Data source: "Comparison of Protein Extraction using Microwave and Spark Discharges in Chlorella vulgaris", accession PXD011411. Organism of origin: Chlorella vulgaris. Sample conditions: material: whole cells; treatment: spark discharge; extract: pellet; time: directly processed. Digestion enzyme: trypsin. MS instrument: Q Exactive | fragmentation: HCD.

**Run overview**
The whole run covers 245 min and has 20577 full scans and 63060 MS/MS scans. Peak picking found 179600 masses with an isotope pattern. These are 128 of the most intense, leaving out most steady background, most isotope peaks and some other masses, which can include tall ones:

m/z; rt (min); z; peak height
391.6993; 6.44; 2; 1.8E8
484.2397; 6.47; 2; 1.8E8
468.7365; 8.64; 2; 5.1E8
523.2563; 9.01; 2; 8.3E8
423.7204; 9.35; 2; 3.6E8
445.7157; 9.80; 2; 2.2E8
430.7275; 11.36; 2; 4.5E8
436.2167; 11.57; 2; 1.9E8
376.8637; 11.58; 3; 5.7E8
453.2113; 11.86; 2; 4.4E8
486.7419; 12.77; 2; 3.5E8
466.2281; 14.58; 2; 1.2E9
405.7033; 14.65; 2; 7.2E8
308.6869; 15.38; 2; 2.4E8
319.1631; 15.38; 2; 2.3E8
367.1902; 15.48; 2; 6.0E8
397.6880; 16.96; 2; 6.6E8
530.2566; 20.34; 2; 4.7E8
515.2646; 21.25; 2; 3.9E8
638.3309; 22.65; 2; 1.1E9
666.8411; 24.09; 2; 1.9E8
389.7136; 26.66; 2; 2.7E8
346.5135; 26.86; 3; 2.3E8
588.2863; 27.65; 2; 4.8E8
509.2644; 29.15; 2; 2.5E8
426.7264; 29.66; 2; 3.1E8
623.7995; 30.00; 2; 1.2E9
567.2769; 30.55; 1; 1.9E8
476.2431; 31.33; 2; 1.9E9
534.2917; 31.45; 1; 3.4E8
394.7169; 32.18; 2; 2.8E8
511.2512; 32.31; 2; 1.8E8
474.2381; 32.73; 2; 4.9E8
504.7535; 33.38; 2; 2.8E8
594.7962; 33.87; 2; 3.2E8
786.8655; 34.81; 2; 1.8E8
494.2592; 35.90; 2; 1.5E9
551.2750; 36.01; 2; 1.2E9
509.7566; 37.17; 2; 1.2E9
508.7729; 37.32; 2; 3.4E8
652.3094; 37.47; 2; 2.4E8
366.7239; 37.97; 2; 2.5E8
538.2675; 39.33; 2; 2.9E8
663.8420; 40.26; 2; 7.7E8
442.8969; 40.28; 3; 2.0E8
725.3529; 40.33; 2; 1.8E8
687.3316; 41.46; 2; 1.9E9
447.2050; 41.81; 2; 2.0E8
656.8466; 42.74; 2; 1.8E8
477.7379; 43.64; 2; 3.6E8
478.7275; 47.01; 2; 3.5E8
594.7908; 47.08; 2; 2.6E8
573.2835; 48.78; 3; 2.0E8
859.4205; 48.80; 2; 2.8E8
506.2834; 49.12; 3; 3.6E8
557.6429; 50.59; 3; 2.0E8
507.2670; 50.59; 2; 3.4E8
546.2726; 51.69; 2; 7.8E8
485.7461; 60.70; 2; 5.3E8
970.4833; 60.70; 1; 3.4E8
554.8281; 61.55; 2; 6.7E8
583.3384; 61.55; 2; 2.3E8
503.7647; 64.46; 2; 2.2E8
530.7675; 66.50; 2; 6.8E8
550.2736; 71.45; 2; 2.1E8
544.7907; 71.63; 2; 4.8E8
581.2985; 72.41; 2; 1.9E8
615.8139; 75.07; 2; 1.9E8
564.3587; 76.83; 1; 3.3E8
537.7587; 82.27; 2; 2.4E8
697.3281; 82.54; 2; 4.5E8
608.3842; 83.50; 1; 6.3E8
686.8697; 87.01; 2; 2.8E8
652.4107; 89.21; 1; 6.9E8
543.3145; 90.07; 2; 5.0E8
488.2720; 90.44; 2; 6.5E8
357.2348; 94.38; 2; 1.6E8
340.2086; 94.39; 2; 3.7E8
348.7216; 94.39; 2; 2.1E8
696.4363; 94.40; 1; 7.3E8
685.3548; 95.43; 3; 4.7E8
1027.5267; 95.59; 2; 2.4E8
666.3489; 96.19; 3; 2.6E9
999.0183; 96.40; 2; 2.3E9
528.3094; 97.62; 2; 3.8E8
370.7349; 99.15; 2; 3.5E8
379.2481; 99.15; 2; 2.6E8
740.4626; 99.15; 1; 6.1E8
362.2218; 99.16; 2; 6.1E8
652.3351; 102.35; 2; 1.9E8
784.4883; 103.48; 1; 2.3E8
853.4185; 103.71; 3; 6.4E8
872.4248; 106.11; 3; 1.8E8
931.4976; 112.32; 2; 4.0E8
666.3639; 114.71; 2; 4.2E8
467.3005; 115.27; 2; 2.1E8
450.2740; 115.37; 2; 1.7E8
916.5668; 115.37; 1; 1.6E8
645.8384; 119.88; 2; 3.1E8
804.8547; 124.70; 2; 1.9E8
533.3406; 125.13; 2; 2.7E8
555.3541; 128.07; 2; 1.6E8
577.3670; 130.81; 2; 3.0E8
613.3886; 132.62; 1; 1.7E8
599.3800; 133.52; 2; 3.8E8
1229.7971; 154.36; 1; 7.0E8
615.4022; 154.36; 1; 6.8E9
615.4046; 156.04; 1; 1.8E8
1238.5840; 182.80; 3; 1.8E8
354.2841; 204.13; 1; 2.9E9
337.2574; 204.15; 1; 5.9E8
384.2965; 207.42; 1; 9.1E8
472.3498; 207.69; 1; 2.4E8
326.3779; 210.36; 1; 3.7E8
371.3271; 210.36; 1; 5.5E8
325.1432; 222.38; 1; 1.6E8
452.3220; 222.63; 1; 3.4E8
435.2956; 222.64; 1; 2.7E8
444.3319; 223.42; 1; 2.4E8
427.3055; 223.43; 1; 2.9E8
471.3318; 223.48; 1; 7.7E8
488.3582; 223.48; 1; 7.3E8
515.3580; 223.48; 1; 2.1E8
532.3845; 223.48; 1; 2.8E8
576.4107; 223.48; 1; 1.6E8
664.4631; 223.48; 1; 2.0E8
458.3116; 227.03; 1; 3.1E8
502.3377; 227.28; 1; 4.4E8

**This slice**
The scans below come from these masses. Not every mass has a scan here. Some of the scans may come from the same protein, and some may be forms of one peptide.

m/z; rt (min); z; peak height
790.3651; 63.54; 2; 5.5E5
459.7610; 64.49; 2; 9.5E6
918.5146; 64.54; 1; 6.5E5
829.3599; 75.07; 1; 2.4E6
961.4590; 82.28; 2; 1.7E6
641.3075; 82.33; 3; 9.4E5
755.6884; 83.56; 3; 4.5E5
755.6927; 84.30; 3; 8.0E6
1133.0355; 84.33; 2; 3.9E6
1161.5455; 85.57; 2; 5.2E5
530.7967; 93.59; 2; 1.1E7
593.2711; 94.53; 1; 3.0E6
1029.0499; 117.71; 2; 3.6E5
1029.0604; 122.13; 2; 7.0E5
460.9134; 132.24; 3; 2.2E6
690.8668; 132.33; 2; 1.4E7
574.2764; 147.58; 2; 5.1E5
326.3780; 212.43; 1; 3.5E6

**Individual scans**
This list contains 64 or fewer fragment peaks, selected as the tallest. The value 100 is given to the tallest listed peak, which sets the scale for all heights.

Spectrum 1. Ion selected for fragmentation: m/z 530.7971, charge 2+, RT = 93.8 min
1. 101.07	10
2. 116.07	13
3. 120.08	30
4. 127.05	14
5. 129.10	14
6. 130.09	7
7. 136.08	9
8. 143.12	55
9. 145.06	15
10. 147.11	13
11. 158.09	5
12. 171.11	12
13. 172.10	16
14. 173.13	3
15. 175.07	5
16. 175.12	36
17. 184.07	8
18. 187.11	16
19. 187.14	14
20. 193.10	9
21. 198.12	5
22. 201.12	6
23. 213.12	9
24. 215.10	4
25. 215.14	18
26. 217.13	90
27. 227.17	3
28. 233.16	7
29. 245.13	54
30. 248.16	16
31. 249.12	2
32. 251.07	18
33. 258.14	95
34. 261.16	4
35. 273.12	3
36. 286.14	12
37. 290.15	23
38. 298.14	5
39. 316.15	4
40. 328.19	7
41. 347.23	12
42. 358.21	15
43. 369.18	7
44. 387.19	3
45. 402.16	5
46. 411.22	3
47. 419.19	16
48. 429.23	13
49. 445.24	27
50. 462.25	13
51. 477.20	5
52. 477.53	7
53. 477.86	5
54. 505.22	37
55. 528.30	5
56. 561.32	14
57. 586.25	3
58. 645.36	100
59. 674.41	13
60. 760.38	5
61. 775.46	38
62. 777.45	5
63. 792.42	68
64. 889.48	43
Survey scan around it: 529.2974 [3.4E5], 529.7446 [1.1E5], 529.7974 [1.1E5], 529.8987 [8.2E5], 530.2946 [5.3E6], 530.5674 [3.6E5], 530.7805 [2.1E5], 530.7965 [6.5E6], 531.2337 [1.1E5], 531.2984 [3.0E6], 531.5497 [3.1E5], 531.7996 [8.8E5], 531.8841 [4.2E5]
Fragment matches: a2 = 258.14, y7 = 775.46, y2 = 248.16, a1 = 145.06, y5 = 561.32, y1-H2O = 129.10, internal TLVD = 429.23, y1 = 147.11, y6 = 674.41, y4 = 462.25, y3 = 347.23, b2 = 286.14, y1-NH3 = 130.09, internal LVD = 328.19, b3-H2O = 369.18, internal DVT-H2O = 298.14, internal DVT = 316.15, b3 = 387.19
Possible peptides: {"(cam)-DLTLVDVTK": "weak", "D(cam)LTLVDVTK": "very weak"}
The doubt is over which residue is modified.

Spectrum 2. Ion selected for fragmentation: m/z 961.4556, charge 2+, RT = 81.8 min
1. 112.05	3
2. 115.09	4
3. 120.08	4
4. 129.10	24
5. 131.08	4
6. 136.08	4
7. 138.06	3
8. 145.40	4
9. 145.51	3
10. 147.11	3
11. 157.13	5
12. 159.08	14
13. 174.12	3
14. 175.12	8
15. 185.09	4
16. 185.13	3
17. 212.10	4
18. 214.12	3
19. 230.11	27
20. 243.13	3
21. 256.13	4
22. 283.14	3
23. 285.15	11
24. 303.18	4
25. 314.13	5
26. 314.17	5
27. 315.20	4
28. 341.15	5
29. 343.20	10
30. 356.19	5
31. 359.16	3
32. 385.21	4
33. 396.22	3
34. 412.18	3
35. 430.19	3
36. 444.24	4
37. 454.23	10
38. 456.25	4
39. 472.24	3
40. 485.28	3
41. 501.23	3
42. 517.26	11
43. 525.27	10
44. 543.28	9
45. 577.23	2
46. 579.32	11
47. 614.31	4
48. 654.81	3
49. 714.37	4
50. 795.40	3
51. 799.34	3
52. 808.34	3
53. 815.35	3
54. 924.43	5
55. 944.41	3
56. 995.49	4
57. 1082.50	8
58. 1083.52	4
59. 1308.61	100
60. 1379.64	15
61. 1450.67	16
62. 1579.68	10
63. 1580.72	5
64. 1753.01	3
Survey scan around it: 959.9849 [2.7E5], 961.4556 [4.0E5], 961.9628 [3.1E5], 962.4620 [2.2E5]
Fragment matches: y12 = 1308.61, b3 = 230.11, y14 = 1450.67, y13 = 1379.64, b2 = 159.08, y5 = 579.32, b6-H2O = 525.27, b5-H2O = 454.23, b4 = 343.20, b6 = 543.28, y1 = 175.12, y10 = 1082.50, internal ALE = 314.17, internal PES = 314.13, internal AL-CO = 157.13, y8 = 924.43, internal AALE = 385.21, b7 = 614.31, a4 = 315.20, Imm-Y = 136.08, y3 = 303.18, a5 = 444.24, y9 = 995.49, a2 = 131.08, b3-H2O = 212.10, y12²⁺ = 654.81, y7 = 795.40, internal LE = 243.13, b5 = 472.24, internal AL = 185.13
Possible peptides: {"SAALEAAPESAETDYLAGR": "very strong"}

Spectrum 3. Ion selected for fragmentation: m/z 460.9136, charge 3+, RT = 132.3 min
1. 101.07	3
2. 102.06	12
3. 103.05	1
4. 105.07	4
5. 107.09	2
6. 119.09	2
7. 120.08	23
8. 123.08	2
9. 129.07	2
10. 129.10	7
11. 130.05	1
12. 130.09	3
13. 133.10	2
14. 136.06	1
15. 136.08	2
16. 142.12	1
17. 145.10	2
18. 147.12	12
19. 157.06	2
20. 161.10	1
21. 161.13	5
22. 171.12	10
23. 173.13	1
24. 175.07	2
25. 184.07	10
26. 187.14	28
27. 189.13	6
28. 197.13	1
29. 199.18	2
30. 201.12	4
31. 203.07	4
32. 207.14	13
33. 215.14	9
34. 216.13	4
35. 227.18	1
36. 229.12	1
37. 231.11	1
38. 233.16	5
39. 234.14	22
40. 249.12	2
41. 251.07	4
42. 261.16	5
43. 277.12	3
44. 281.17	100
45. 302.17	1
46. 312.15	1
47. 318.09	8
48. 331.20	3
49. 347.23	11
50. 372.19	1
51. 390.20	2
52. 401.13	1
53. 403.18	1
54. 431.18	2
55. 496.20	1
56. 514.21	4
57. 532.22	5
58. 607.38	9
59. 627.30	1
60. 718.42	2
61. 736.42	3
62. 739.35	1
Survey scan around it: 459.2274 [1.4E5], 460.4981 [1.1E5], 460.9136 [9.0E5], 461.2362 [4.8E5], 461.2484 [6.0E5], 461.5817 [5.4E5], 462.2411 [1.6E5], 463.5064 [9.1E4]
Fragment matches: a2 = 187.14, Imm-F = 120.08, y2 = 234.14, Imm-E = 102.06, y3 = 347.23, b2 = 215.14, y5 = 607.38, internal SDD = 318.09, y1-H2O = 129.10, b5 = 532.22, b5-H2O = 514.21, y2-H2O = 216.13, y6 = 736.42, y1-NH3 = 130.09, internal LEF = 390.20, internal ISDD = 431.18, y6-H2O = 718.42, b3 = 302.17, internal LEF-H2O = 372.19, b6-H2O = 627.30, b2-H2O = 197.13
Possible peptides: {"TISDDLEFLISK": "very strong"}

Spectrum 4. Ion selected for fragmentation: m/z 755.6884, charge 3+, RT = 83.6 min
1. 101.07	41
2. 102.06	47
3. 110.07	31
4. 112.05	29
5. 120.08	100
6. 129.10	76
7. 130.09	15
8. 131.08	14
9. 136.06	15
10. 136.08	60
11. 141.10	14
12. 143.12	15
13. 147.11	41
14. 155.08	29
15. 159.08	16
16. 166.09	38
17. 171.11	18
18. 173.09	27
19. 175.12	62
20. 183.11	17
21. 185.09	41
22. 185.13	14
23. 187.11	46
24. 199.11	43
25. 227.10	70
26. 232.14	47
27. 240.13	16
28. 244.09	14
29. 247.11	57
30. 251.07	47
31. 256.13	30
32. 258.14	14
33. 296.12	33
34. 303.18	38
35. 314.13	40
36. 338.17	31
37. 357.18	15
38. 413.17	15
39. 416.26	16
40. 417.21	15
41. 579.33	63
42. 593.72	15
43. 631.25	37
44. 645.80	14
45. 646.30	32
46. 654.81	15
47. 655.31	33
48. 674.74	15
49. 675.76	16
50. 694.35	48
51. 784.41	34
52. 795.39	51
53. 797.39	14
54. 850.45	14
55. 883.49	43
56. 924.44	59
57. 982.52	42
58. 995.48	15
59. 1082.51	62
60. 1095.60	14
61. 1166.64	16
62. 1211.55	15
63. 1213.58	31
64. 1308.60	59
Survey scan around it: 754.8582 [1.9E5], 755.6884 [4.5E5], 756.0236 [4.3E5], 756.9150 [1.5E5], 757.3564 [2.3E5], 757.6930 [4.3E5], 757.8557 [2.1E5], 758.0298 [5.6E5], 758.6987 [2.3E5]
Compared with scan 2, the neutral mass is about 343.15 Da heavier. Shared peaks include scan 2's y1, y3, y7, y8, y9, y10, y12 and y12²⁺.
Fragment matches: y1 = 175.12, y10 = 1082.51, Imm-Y = 136.08, y8 = 924.44, y12 = 1308.60, y7 = 795.39, y6 = 694.35, y2 = 232.14, Imm-E = 102.06, internal PES = 314.13, y3 = 303.18, internal PES-H2O = 296.12, y4 = 416.26, b2 = 159.08, internal AAP = 240.13, y12²⁺ = 654.81, y9 = 995.48, y11 = 1211.55, b5-H2O = 413.17, y12-H2O²⁺ = 645.80, a2 = 131.08
Possible peptides: {"ASANSAALEAAPESAETDYLAGR": "strong"}

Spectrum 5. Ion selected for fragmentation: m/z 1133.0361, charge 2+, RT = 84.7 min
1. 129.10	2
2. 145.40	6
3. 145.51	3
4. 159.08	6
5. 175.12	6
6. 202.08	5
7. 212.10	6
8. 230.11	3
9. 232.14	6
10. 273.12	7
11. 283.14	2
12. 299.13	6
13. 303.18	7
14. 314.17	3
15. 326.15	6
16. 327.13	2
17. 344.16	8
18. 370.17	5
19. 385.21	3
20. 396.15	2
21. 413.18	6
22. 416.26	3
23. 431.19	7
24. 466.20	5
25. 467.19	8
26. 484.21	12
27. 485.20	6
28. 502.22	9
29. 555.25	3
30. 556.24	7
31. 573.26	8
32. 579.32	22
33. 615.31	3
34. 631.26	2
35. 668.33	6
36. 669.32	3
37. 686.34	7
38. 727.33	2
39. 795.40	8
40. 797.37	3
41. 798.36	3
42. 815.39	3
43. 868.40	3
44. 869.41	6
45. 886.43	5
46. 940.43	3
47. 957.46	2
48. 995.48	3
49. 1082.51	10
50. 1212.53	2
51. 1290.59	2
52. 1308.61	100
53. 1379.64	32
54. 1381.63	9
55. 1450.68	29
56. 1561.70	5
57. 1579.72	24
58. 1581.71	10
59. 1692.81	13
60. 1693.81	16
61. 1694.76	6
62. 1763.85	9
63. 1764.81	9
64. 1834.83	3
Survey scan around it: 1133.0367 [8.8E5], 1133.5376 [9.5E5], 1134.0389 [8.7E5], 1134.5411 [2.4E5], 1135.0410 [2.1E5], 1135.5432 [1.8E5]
The same neutral mass as scan 4, at another charge. Recurring here: scan 4's y1, y2, y3, y4, y7, y9, y10 and y12.
Fragment matches: y12 = 1308.61, y13 = 1379.64, y14 = 1450.68, y15 = 1579.72, y5 = 579.32, y16 isotope = 1693.81, y16 = 1692.81, b6-H2O = 484.21, y10 = 1082.51, y17 = 1763.85, b6 = 502.22, y7 = 795.40, b4 = 344.16, b7 = 573.26, b5 = 431.19, y3 = 303.18, internal SAN = 273.12, b8 = 686.34, b7-NH3 = 556.24, b8-H2O = 668.33, b5-H2O = 413.18, b2 = 159.08, b6-NH3 = 485.20, b10-NH3 = 869.41, b4-H2O = 326.15, y2 = 232.14, b3-H2O = 212.10, y1 = 175.12, internal NS = 202.08, y15-H2O = 1561.70, b10 = 886.43, b9 = 815.39, internal AALE = 385.21, y9 = 995.48, b9-NH3 = 798.36, b7-H2O = 555.25, b8-NH3 = 669.32, y4 = 416.26, internal ALE = 314.17, b3 = 230.11, b11-NH3 = 940.43, y12-H2O = 1290.59, b11 = 957.46, b4-NH3 = 327.13
Possible peptides: {"ASANSAALEAAPESAETDYLAGR": "very strong"}

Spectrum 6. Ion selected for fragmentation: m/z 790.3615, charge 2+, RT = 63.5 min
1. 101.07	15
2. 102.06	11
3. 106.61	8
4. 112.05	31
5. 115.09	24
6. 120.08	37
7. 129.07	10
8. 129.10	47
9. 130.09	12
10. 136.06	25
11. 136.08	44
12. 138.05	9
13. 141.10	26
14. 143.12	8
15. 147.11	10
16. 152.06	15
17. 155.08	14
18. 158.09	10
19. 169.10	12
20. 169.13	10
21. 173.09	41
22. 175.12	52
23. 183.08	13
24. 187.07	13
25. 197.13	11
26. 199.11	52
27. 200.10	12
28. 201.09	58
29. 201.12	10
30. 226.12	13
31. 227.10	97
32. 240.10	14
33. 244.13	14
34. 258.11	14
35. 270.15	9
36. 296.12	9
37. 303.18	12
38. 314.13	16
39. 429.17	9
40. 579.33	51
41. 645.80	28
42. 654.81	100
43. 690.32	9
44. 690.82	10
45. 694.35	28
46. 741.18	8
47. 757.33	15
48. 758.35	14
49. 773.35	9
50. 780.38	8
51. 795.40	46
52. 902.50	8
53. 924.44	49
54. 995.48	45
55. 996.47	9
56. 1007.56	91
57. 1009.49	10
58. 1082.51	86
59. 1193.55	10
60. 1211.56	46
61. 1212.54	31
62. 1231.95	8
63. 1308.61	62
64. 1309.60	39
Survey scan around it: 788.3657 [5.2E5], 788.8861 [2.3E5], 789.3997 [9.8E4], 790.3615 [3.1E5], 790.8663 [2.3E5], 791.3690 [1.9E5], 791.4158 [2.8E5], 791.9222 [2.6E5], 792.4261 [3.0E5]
Against scan 2, the neutral mass is about 342.19 Da lighter. Shared peaks include scan 2's y3, y5, y7, y8, y9, y10, y12 and y12²⁺. Shifted by that mass: that scan's b6 to 201.09 (b2 here).
Fragment matches: y12²⁺ = 654.81, internal PE = 227.10, y10 = 1082.51, y12 = 1308.61, b2 = 201.09, y1 = 175.12, internal PE-CO = 199.11, y5 = 579.33, y8 = 924.44, y7 = 795.40, y11 = 1211.56, y9 = 995.48, Imm-Y = 136.08, a2 = 173.09, y12-H2O²⁺ = 645.80, y6 = 694.35, internal AP-CO = 141.10, internal PES = 314.13, internal AG-CO = 101.07, a3 = 244.13, b2-H2O = 183.08, y3 = 303.18, internal AP = 169.10, a1 = 102.06, y1-NH3 = 158.09, y13²⁺ isotope = 690.82, y11-H2O = 1193.55, internal AG = 129.07, internal PES-H2O = 296.12, y13²⁺ = 690.32
Possible peptides: {"EAAPESAETDYLAGR": "very strong"}

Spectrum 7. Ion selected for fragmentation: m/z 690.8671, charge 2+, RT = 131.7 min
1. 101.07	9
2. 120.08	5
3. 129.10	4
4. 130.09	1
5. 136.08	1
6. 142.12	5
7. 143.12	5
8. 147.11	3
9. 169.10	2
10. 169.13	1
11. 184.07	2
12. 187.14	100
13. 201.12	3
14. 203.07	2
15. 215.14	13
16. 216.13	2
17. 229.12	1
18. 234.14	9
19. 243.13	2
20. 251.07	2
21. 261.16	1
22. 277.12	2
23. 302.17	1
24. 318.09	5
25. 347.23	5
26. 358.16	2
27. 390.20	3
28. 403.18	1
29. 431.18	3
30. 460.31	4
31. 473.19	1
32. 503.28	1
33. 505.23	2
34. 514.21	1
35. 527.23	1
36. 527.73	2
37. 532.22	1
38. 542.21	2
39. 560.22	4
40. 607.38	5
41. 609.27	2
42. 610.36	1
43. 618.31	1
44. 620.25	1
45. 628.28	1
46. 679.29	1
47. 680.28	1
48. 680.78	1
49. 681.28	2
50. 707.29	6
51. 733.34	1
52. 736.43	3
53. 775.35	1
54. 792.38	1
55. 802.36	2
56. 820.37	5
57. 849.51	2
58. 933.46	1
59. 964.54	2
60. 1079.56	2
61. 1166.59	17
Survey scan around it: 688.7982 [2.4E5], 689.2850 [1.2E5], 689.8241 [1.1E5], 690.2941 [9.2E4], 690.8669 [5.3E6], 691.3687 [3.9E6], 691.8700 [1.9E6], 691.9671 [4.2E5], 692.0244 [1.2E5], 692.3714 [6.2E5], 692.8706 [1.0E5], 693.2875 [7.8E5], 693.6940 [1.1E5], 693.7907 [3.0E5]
Same neutral mass as scan 3, in a different charge state. The peaks in common include scan 3's b2, b3, b5, y2, y3, y5 and y6.
Fragment matches: a2 = 187.14, y10 = 1166.59, b2 = 215.14, y2 = 234.14, y5 = 607.38, y3 = 347.23, internal SDD = 318.09, Imm-F = 120.08, y4 = 460.31, y1-H2O = 129.10, y6 = 736.43, internal LEF = 390.20, y1 = 147.11, internal IS = 201.12, internal ISDD = 431.18, y9 = 1079.56, y7 = 849.51, y8 = 964.54, internal DLE = 358.16, internal DLEF = 505.23, internal SD = 203.07, y2-H2O = 216.13, internal LE = 243.13, internal EF = 277.12, y1-NH3 = 130.09, b3 = 302.17, internal LEFL = 503.28, internal FL = 261.16, internal DDLE = 473.19, b5 = 532.22, internal DL = 229.12, b5-H2O = 514.21
Possible peptides: {"TISDDLEFLISK": "very strong"}

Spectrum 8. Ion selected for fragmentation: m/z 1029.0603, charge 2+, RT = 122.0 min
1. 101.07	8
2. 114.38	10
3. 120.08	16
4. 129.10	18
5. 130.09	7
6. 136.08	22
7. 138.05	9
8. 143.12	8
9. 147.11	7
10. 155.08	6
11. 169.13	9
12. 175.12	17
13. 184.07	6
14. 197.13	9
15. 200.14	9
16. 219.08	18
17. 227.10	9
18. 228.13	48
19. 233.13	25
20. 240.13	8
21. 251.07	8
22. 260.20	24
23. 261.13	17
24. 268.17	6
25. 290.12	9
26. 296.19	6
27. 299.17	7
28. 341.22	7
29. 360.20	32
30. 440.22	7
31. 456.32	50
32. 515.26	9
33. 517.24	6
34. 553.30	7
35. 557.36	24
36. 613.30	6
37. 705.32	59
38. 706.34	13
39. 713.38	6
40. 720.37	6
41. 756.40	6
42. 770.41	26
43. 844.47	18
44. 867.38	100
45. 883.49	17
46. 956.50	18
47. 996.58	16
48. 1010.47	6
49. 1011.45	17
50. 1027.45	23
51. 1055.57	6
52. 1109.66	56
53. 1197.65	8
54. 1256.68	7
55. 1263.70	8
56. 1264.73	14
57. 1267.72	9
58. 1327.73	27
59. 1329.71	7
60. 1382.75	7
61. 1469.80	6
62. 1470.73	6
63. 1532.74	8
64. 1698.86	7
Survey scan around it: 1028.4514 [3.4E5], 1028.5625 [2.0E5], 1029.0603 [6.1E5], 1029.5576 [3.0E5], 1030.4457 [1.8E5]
Fragment matches: y11 = 1109.66, internal IGG = 228.13, b3 = 360.20, y8 = 770.41, a2 = 233.13, b2 = 261.13, y9 = 883.49, y1 = 175.12, y10 = 996.58, b2-CH4SO = 197.13, y13 = 1267.72, internal IIGG = 341.22, b17 = 1698.86, y14 = 1382.75, b3-CH4SO = 296.19, y7 = 713.38, y15 = 1469.80
Possible peptides: {"M(ox)IVVESDGTIIIGGPEAIAR": "strong"}

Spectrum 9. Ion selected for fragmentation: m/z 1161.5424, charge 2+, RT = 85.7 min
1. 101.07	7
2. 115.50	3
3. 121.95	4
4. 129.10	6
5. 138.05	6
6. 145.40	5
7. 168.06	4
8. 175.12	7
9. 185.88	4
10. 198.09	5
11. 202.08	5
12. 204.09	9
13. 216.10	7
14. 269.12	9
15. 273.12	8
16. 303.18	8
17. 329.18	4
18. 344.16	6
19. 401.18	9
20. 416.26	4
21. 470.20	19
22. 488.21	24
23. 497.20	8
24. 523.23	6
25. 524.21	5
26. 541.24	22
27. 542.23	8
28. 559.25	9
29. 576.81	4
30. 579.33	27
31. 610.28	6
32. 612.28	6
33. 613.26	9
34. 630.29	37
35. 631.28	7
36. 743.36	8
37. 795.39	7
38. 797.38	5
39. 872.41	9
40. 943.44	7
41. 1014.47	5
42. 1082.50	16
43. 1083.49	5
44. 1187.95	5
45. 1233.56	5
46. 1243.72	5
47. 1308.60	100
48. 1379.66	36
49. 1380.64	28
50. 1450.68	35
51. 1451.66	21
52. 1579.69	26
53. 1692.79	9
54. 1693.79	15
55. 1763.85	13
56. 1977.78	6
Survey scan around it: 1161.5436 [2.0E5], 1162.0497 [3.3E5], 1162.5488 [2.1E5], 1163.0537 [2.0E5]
Compared with scan 5, this peptide measures about 57.01 Da heavier. Recurring here: scan 5's y5, y7, y10, y12, y13, y14, y16 and y17. Moved by the same mass: that scan's b4 to 401.18, b5 to 488.21, b6 to 559.25, b7 to 630.29, b8 to 743.36.
Fragment matches: y12 = 1308.60, b7 = 630.29, y13 = 1379.66, y14 = 1450.68, b15-H2O = 1380.64, y5 = 579.33, b5 = 488.21, b6-H2O = 541.24, b5-H2O = 470.20, y10 = 1082.50, y16 isotope = 1693.79, y17 = 1763.85, b7-NH3 = 613.26, y16 = 1692.79, b3-H2O = 269.12, b9 = 872.41, b4 = 401.18, b6 = 559.25, y3 = 303.18, internal SAN = 273.12, b8 = 743.36, b6-NH3 = 542.23, a1 = 101.07, y7 = 795.39, b10 = 943.44, y1 = 175.12, b2 = 216.10, b7-H2O = 612.28, internal ANSA = 344.16, internal NS = 202.08, b11 = 1014.47, b2-H2O = 198.09, y4 = 416.26
Possible peptides: {"(cam)-ASANSAALEAAPESAETDYLAGR": "moderate"}

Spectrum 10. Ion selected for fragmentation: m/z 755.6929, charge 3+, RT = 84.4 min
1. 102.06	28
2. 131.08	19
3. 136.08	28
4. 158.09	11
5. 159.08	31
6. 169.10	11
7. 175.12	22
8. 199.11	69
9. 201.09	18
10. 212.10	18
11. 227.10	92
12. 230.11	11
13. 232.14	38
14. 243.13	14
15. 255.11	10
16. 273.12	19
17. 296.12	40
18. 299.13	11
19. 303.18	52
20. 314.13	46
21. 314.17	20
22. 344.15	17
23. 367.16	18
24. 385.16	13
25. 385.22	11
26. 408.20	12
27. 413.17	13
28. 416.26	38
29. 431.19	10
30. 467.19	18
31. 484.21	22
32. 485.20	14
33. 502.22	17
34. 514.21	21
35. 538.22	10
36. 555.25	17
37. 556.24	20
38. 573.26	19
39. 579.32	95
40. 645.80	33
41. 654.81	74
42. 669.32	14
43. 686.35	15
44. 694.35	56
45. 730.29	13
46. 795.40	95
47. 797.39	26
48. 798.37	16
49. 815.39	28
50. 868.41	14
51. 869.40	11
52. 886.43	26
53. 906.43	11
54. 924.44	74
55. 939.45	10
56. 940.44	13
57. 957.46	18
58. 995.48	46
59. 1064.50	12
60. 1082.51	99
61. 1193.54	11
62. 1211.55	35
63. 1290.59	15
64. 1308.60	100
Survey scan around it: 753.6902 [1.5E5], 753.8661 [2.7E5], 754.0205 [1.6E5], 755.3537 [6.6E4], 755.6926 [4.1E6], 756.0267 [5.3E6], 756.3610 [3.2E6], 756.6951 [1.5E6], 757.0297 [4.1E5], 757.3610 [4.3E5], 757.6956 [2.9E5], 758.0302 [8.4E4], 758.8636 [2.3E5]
Same neutral mass as scan 5, in a different charge state and at about the same time. Recurring here: that scan's y2, y3, y4, y5, y7, y9, y10 and y12.
Fragment matches: y12 = 1308.60, y10 = 1082.51, y7 = 795.40, y5 = 579.32, internal PE = 227.10, y8 = 924.44, y12²⁺ = 654.81, internal PE-CO = 199.11, y6 = 694.35, y3 = 303.18, internal PES = 314.13, y9 = 995.48, internal PES-H2O = 296.12, y2 = 232.14, y4 = 416.26, y11 = 1211.55, y12-H2O²⁺ = 645.80, b2 = 159.08, Imm-E = 102.06, b9 = 815.39, Imm-Y = 136.08, b10 = 886.43, y1 = 175.12, b6-H2O = 484.21, internal PESAE = 514.21, b7-NH3 = 556.24, internal ALE = 314.17, internal SAN = 273.12, b7 = 573.26, a2 = 131.08, b3-H2O = 212.10, b11 = 957.46, internal EA = 201.09, b4 = 344.15, b7-H2O = 555.25, b6 = 502.22, b9-NH3 = 798.37, b8 = 686.35, y12-H2O = 1290.59, internal LE = 243.13, b8-NH3 = 669.32, b10-H2O = 868.41, b11-NH3 = 940.44, b5-H2O = 413.17, y10-H2O = 1064.50, b10-NH3 = 869.40, b3 = 230.11, y8-H2O = 906.43, y1-NH3 = 158.09, internal AP = 169.10, y11-H2O = 1193.54, b5 = 431.19, b11-H2O = 939.45, internal SAN-H2O = 255.11
Possible peptides: {"ASANSAALEAAPESAETDYLAGR": "very strong"}

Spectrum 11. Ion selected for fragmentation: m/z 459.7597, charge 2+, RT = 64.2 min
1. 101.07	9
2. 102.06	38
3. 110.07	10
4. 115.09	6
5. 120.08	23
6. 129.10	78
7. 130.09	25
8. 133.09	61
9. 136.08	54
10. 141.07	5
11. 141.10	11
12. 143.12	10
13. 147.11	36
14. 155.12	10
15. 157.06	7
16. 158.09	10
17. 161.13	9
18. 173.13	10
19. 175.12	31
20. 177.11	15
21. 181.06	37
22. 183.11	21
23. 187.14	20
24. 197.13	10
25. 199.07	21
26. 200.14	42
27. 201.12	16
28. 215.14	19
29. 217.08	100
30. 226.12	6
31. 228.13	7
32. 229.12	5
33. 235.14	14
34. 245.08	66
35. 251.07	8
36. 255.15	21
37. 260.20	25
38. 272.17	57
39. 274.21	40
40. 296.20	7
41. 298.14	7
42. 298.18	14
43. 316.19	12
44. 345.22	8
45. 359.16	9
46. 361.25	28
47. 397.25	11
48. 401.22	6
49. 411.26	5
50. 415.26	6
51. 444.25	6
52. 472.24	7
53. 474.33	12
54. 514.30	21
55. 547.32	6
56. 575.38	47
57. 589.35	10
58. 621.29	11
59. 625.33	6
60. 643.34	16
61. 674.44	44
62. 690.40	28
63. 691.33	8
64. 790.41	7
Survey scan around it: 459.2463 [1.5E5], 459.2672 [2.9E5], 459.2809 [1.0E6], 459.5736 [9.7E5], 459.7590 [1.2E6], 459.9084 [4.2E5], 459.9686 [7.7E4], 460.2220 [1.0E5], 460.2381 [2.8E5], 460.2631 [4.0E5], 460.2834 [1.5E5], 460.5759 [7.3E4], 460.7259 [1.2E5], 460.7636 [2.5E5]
Fragment matches: a2 = 217.08, y1-H2O = 129.10, b2 = 245.08, y5 = 575.38, y6 = 674.44, Imm-E = 102.06, y1 = 147.11, y3 = 361.25, y2 = 260.20, y1-NH3 = 130.09, internal TLT-H2O = 298.18, internal TLT = 316.19, y4 = 474.33, internal VTLT = 415.26
Possible peptides: {"DEVTLTLK": "very strong"}

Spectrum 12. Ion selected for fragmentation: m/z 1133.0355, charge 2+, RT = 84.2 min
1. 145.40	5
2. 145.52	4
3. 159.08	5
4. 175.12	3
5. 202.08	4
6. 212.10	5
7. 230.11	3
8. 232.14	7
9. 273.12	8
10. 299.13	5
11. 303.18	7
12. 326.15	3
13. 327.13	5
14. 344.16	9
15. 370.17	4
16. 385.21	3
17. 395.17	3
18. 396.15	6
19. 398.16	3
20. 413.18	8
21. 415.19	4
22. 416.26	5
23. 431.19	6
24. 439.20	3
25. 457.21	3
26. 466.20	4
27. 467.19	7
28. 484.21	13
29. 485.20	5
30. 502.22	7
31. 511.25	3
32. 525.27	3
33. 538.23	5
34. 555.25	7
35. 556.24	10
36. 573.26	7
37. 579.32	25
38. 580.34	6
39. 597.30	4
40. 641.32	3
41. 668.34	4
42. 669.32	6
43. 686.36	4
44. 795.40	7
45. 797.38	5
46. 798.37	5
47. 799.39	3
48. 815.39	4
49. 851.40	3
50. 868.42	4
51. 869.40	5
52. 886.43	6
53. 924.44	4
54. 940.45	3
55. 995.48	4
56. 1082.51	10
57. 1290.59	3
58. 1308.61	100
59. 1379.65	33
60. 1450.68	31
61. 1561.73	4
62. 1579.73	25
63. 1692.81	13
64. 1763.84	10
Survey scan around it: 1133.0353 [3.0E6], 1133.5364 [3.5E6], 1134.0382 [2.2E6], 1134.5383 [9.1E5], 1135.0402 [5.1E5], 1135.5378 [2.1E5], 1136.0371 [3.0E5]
Same neutral mass as scan 10, in a different charge state and at about the same time. Shared peaks include scan 10's y3, y4, y5, y7, y8, y9, y10 and y12.
Fragment matches: y12 = 1308.61, y13 = 1379.65, y14 = 1450.68, y5 = 579.32, y15 = 1579.73, y16 = 1692.81, b6-H2O = 484.21, y17 = 1763.84, y10 = 1082.51, b7-NH3 = 556.24, b4 = 344.16, b5-H2O = 413.18, internal SAN = 273.12, b7-H2O = 555.25, b7 = 573.26, b6 = 502.22, y7 = 795.40, y3 = 303.18, y2 = 232.14, b10 = 886.43, b5 = 431.19, b8-NH3 = 669.32, b4-NH3 = 327.13, b6-NH3 = 485.20, y4 = 416.26, b2 = 159.08, b3-H2O = 212.10, b10-NH3 = 869.40, b9-H2O = 797.38, b9 = 815.39, y15-H2O = 1561.73, y8 = 924.44, b8-H2O = 668.34, y9 = 995.48, internal NS = 202.08, b10-H2O = 868.42, b3 = 230.11, b4-H2O = 326.15, b11-NH3 = 940.45, y1 = 175.12, y12-H2O = 1290.59, internal AALE = 385.21
Possible peptides: {"ASANSAALEAAPESAETDYLAGR": "very strong"}

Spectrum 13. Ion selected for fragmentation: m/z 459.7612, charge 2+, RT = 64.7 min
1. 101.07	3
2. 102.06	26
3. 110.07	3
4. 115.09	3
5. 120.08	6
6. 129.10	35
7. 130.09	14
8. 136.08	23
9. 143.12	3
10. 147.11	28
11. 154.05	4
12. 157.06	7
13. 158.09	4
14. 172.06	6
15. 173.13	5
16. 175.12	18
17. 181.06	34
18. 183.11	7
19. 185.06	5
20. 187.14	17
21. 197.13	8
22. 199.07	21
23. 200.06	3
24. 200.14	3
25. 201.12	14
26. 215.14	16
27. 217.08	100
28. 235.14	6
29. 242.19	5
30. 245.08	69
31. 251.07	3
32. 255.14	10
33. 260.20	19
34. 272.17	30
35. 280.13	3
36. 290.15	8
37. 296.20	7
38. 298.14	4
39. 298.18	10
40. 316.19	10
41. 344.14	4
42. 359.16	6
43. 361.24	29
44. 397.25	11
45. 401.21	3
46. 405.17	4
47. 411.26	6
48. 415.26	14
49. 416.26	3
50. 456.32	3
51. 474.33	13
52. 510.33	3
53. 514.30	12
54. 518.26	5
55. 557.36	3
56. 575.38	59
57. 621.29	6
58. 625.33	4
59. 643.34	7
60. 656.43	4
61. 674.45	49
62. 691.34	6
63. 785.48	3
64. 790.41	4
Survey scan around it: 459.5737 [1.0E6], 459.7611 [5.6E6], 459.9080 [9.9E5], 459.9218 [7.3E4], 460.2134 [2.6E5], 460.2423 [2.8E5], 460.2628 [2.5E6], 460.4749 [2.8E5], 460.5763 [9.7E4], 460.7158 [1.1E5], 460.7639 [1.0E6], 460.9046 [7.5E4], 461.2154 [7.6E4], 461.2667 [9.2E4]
Same precursor as scan 11. Shared peaks include that scan's b2, y1, y2, y3, y4, y5 and y6.
Fragment matches: a2 = 217.08, b2 = 245.08, y5 = 575.38, y6 = 674.45, y1-H2O = 129.10, y3 = 361.24, y1 = 147.11, Imm-E = 102.06, y2 = 260.20, internal TL-CO = 187.14, internal TL = 215.14, y1-NH3 = 130.09, internal VT = 201.12, y4 = 474.33, internal TLT-H2O = 298.18, internal TLT = 316.19, internal TL-H2O = 197.13, internal VT-H2O = 183.11, internal VT-CO = 173.13, y2-H2O = 242.19, b3 = 344.14, y6-H2O = 656.43, y5-H2O = 557.36, y4-H2O = 456.32, y7-H2O = 785.48
Possible peptides: {"DEVTLTLK": "very strong"}
Likely interfering peptide: YVKDDIELEPR, 3+, precursor 459.57. Ions: y1 = 175.12, y2 = 272.17, y3 = 401.21, y4 = 514.30, b5 = 621.29, y5 = 643.34

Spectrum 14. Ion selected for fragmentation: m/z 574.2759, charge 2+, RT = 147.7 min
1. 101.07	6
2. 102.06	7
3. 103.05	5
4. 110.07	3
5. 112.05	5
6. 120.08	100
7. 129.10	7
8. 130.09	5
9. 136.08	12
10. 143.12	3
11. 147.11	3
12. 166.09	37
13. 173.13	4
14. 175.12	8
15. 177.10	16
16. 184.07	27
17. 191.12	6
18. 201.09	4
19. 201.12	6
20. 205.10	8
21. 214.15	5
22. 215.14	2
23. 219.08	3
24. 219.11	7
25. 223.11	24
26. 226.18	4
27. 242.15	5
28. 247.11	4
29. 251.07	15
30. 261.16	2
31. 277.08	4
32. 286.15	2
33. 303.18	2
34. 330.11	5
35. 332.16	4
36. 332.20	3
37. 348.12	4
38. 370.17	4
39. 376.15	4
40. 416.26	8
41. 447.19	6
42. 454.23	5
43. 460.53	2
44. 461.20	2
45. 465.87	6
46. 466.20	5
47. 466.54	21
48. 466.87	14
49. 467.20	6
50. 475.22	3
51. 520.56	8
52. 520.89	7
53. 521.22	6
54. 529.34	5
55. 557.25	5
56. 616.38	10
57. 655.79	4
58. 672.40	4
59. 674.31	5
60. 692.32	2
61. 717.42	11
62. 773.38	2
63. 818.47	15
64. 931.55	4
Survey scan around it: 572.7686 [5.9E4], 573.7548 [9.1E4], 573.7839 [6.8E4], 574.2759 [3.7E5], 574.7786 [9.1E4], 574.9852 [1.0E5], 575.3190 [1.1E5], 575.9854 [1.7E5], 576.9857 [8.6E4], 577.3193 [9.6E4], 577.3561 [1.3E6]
Fragment matches: Imm-F = 120.08, y1 = 166.09, y2 = 223.11, y2-H2O = 205.10, Imm-E = 102.06, b4 = 447.19, a2 = 201.12, internal EM(ox)A-H2O = 330.11, b3 = 376.15, internal EM(ox)A = 348.12, y3 = 370.17, internal M(ox)AL = 332.16, internal ALF = 332.20, internal EM(ox)AL = 461.20
Possible peptides: {"VEM(ox)ALFAFGF": "very strong"}

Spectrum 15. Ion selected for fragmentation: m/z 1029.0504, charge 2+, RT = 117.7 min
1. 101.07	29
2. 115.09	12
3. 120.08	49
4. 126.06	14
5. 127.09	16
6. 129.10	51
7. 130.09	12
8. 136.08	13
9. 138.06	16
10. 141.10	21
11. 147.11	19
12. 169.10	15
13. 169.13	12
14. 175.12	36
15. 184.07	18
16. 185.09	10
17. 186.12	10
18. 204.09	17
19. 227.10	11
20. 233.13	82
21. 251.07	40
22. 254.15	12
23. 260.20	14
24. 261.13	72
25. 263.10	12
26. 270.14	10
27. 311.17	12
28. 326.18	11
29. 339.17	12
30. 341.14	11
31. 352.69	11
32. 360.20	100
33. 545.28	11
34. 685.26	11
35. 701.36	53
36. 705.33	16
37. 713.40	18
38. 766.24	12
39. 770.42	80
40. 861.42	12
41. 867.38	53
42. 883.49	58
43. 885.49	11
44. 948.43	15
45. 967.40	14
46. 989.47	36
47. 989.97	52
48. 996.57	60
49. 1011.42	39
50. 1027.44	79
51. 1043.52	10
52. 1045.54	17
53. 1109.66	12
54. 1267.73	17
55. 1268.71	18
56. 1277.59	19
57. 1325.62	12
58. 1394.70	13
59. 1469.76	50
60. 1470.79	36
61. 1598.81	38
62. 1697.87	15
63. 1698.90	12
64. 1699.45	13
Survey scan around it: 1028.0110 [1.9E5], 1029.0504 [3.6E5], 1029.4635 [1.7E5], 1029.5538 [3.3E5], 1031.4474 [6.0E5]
The same precursor as scan 8, but 4 min earlier. The peaks in common include that scan's b3, y1, y7, y8, y9, y10, y11 and y13.
Fragment matches: b3 = 360.20, a2 = 233.13, y8 = 770.42, b2 = 261.13, y10 = 996.57, y9 = 883.49, y16 = 1598.81, y1 = 175.12, y7 = 713.40, y13 = 1267.73, b9 = 948.43, y11 = 1109.66, internal GGPE = 341.14, b10-H2O = 1043.52
Possible peptides: {"M(ox)IVVESDGTIIIGGPEAIAR": "very strong"}

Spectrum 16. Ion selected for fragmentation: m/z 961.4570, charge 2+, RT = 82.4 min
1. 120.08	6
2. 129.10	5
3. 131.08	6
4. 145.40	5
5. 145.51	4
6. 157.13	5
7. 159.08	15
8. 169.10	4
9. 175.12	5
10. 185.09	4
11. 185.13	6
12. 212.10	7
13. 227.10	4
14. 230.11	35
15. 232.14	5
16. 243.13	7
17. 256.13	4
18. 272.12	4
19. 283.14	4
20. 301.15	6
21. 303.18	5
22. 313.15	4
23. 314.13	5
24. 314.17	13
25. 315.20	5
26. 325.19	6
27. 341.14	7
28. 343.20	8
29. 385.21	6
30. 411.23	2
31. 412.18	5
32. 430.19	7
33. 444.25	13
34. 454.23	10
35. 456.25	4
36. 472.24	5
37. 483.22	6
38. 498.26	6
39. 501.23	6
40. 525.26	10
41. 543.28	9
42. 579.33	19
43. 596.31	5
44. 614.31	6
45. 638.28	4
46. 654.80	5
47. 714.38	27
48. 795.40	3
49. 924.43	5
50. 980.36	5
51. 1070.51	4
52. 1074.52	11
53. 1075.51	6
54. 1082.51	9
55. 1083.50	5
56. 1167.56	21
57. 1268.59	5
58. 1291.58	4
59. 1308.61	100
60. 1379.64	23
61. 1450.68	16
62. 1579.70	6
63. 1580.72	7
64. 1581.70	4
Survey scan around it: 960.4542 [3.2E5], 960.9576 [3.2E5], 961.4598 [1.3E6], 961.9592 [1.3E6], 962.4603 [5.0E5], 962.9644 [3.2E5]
Same precursor as scan 2. Shared peaks include that scan's y5, y7, y8, y10, y12, y12²⁺, y13 and y14.
Fragment matches: y12 = 1308.61, b3 = 230.11, y13 = 1379.64, y5 = 579.33, y14 = 1450.68, b2 = 159.08, internal ALE = 314.17, a5 = 444.25, b5-H2O = 454.23, b6-H2O = 525.26, b6 = 543.28, y10 = 1082.51, b4 = 343.20, b3-H2O = 212.10, internal LE = 243.13, b7 = 614.31, internal AL = 185.13, a2 = 131.08, internal AALE = 385.21, b4-H2O = 325.19, internal PES = 314.13, y3 = 303.18, b5 = 472.24, b7-H2O = 596.31, a4 = 315.20, internal AL-CO = 157.13, y12²⁺ = 654.80, y8 = 924.43, y2 = 232.14, y1 = 175.12, y12-NH3 = 1291.58, internal EAA = 272.12, internal AP = 169.10, internal PE = 227.10, y7 = 795.40
Possible peptides: {"SAALEAAPESAETDYLAGR": "very strong"}

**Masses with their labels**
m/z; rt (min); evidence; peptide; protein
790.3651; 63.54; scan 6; EAAPESAETDYLAGR; Limiting CO2-inducible protein B/C beta carbonyic anhydrase domain-containing protein (A0A9D4YT60)
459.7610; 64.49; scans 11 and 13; DEVTLTLK; Limiting CO2-inducible protein B/C beta carbonyic anhydrase domain-containing protein (A0A9D4YT60)
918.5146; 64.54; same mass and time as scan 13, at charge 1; DEVTLTLK; Limiting CO2-inducible protein B/C beta carbonyic anhydrase domain-containing protein (A0A9D4YT60)
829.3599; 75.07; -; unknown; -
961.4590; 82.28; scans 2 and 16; SAALEAAPESAETDYLAGR; Limiting CO2-inducible protein B/C beta carbonyic anhydrase domain-containing protein (A0A9D4YT60)
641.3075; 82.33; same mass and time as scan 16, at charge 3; SAALEAAPESAETDYLAGR; Limiting CO2-inducible protein B/C beta carbonyic anhydrase domain-containing protein (A0A9D4YT60)
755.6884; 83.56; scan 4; ASANSAALEAAPESAETDYLAGR; Limiting CO2-inducible protein B/C beta carbonyic anhydrase domain-containing protein (A0A9D4YT60)
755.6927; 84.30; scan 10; ASANSAALEAAPESAETDYLAGR; Limiting CO2-inducible protein B/C beta carbonyic anhydrase domain-containing protein (A0A9D4YT60)
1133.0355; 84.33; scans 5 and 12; ASANSAALEAAPESAETDYLAGR; Limiting CO2-inducible protein B/C beta carbonyic anhydrase domain-containing protein (A0A9D4YT60)
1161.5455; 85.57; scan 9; (cam)-ASANSAALEAAPESAETDYLAGR (uncertain); Limiting CO2-inducible protein B/C beta carbonyic anhydrase domain-containing protein (A0A9D4YT60), if the peptide is right
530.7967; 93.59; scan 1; (cam)-DLTLVDVTK (uncertain); Limiting CO2-inducible protein B/C beta carbonyic anhydrase domain-containing protein (A0A9D4YT60), if the peptide is right
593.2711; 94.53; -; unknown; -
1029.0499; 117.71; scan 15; M(ox)IVVESDGTIIIGGPEAIAR; Limiting CO2-inducible protein B/C beta carbonyic anhydrase domain-containing protein (A0A9D4YT60)
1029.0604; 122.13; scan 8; M(ox)IVVESDGTIIIGGPEAIAR; Limiting CO2-inducible protein B/C beta carbonyic anhydrase domain-containing protein (A0A9D4YT60)
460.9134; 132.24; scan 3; TISDDLEFLISK; Limiting CO2-inducible protein B/C beta carbonyic anhydrase domain-containing protein (A0A9D4YT60)
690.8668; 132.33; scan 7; TISDDLEFLISK; Limiting CO2-inducible protein B/C beta carbonyic anhydrase domain-containing protein (A0A9D4YT60)
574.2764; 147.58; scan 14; VEM(ox)ALFAFGF; Limiting CO2-inducible protein B/C beta carbonyic anhydrase domain-containing protein (A0A9D4YT60)
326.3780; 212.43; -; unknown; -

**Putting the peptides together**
- Scans 2, 3, 4, 5, 6, 7, 8, 10, 11, 12, 13, 14, 15 and 16: 7 peptides of Limiting CO2-inducible protein B/C beta carbonyic anhydrase domain-containing protein (D9Q98_008922, A0A9D4YT60). These scans cover residues 76-118, 139-148, 162-169 and 312-323 of its 497 residues. Scans 1 and 9 may belong here too.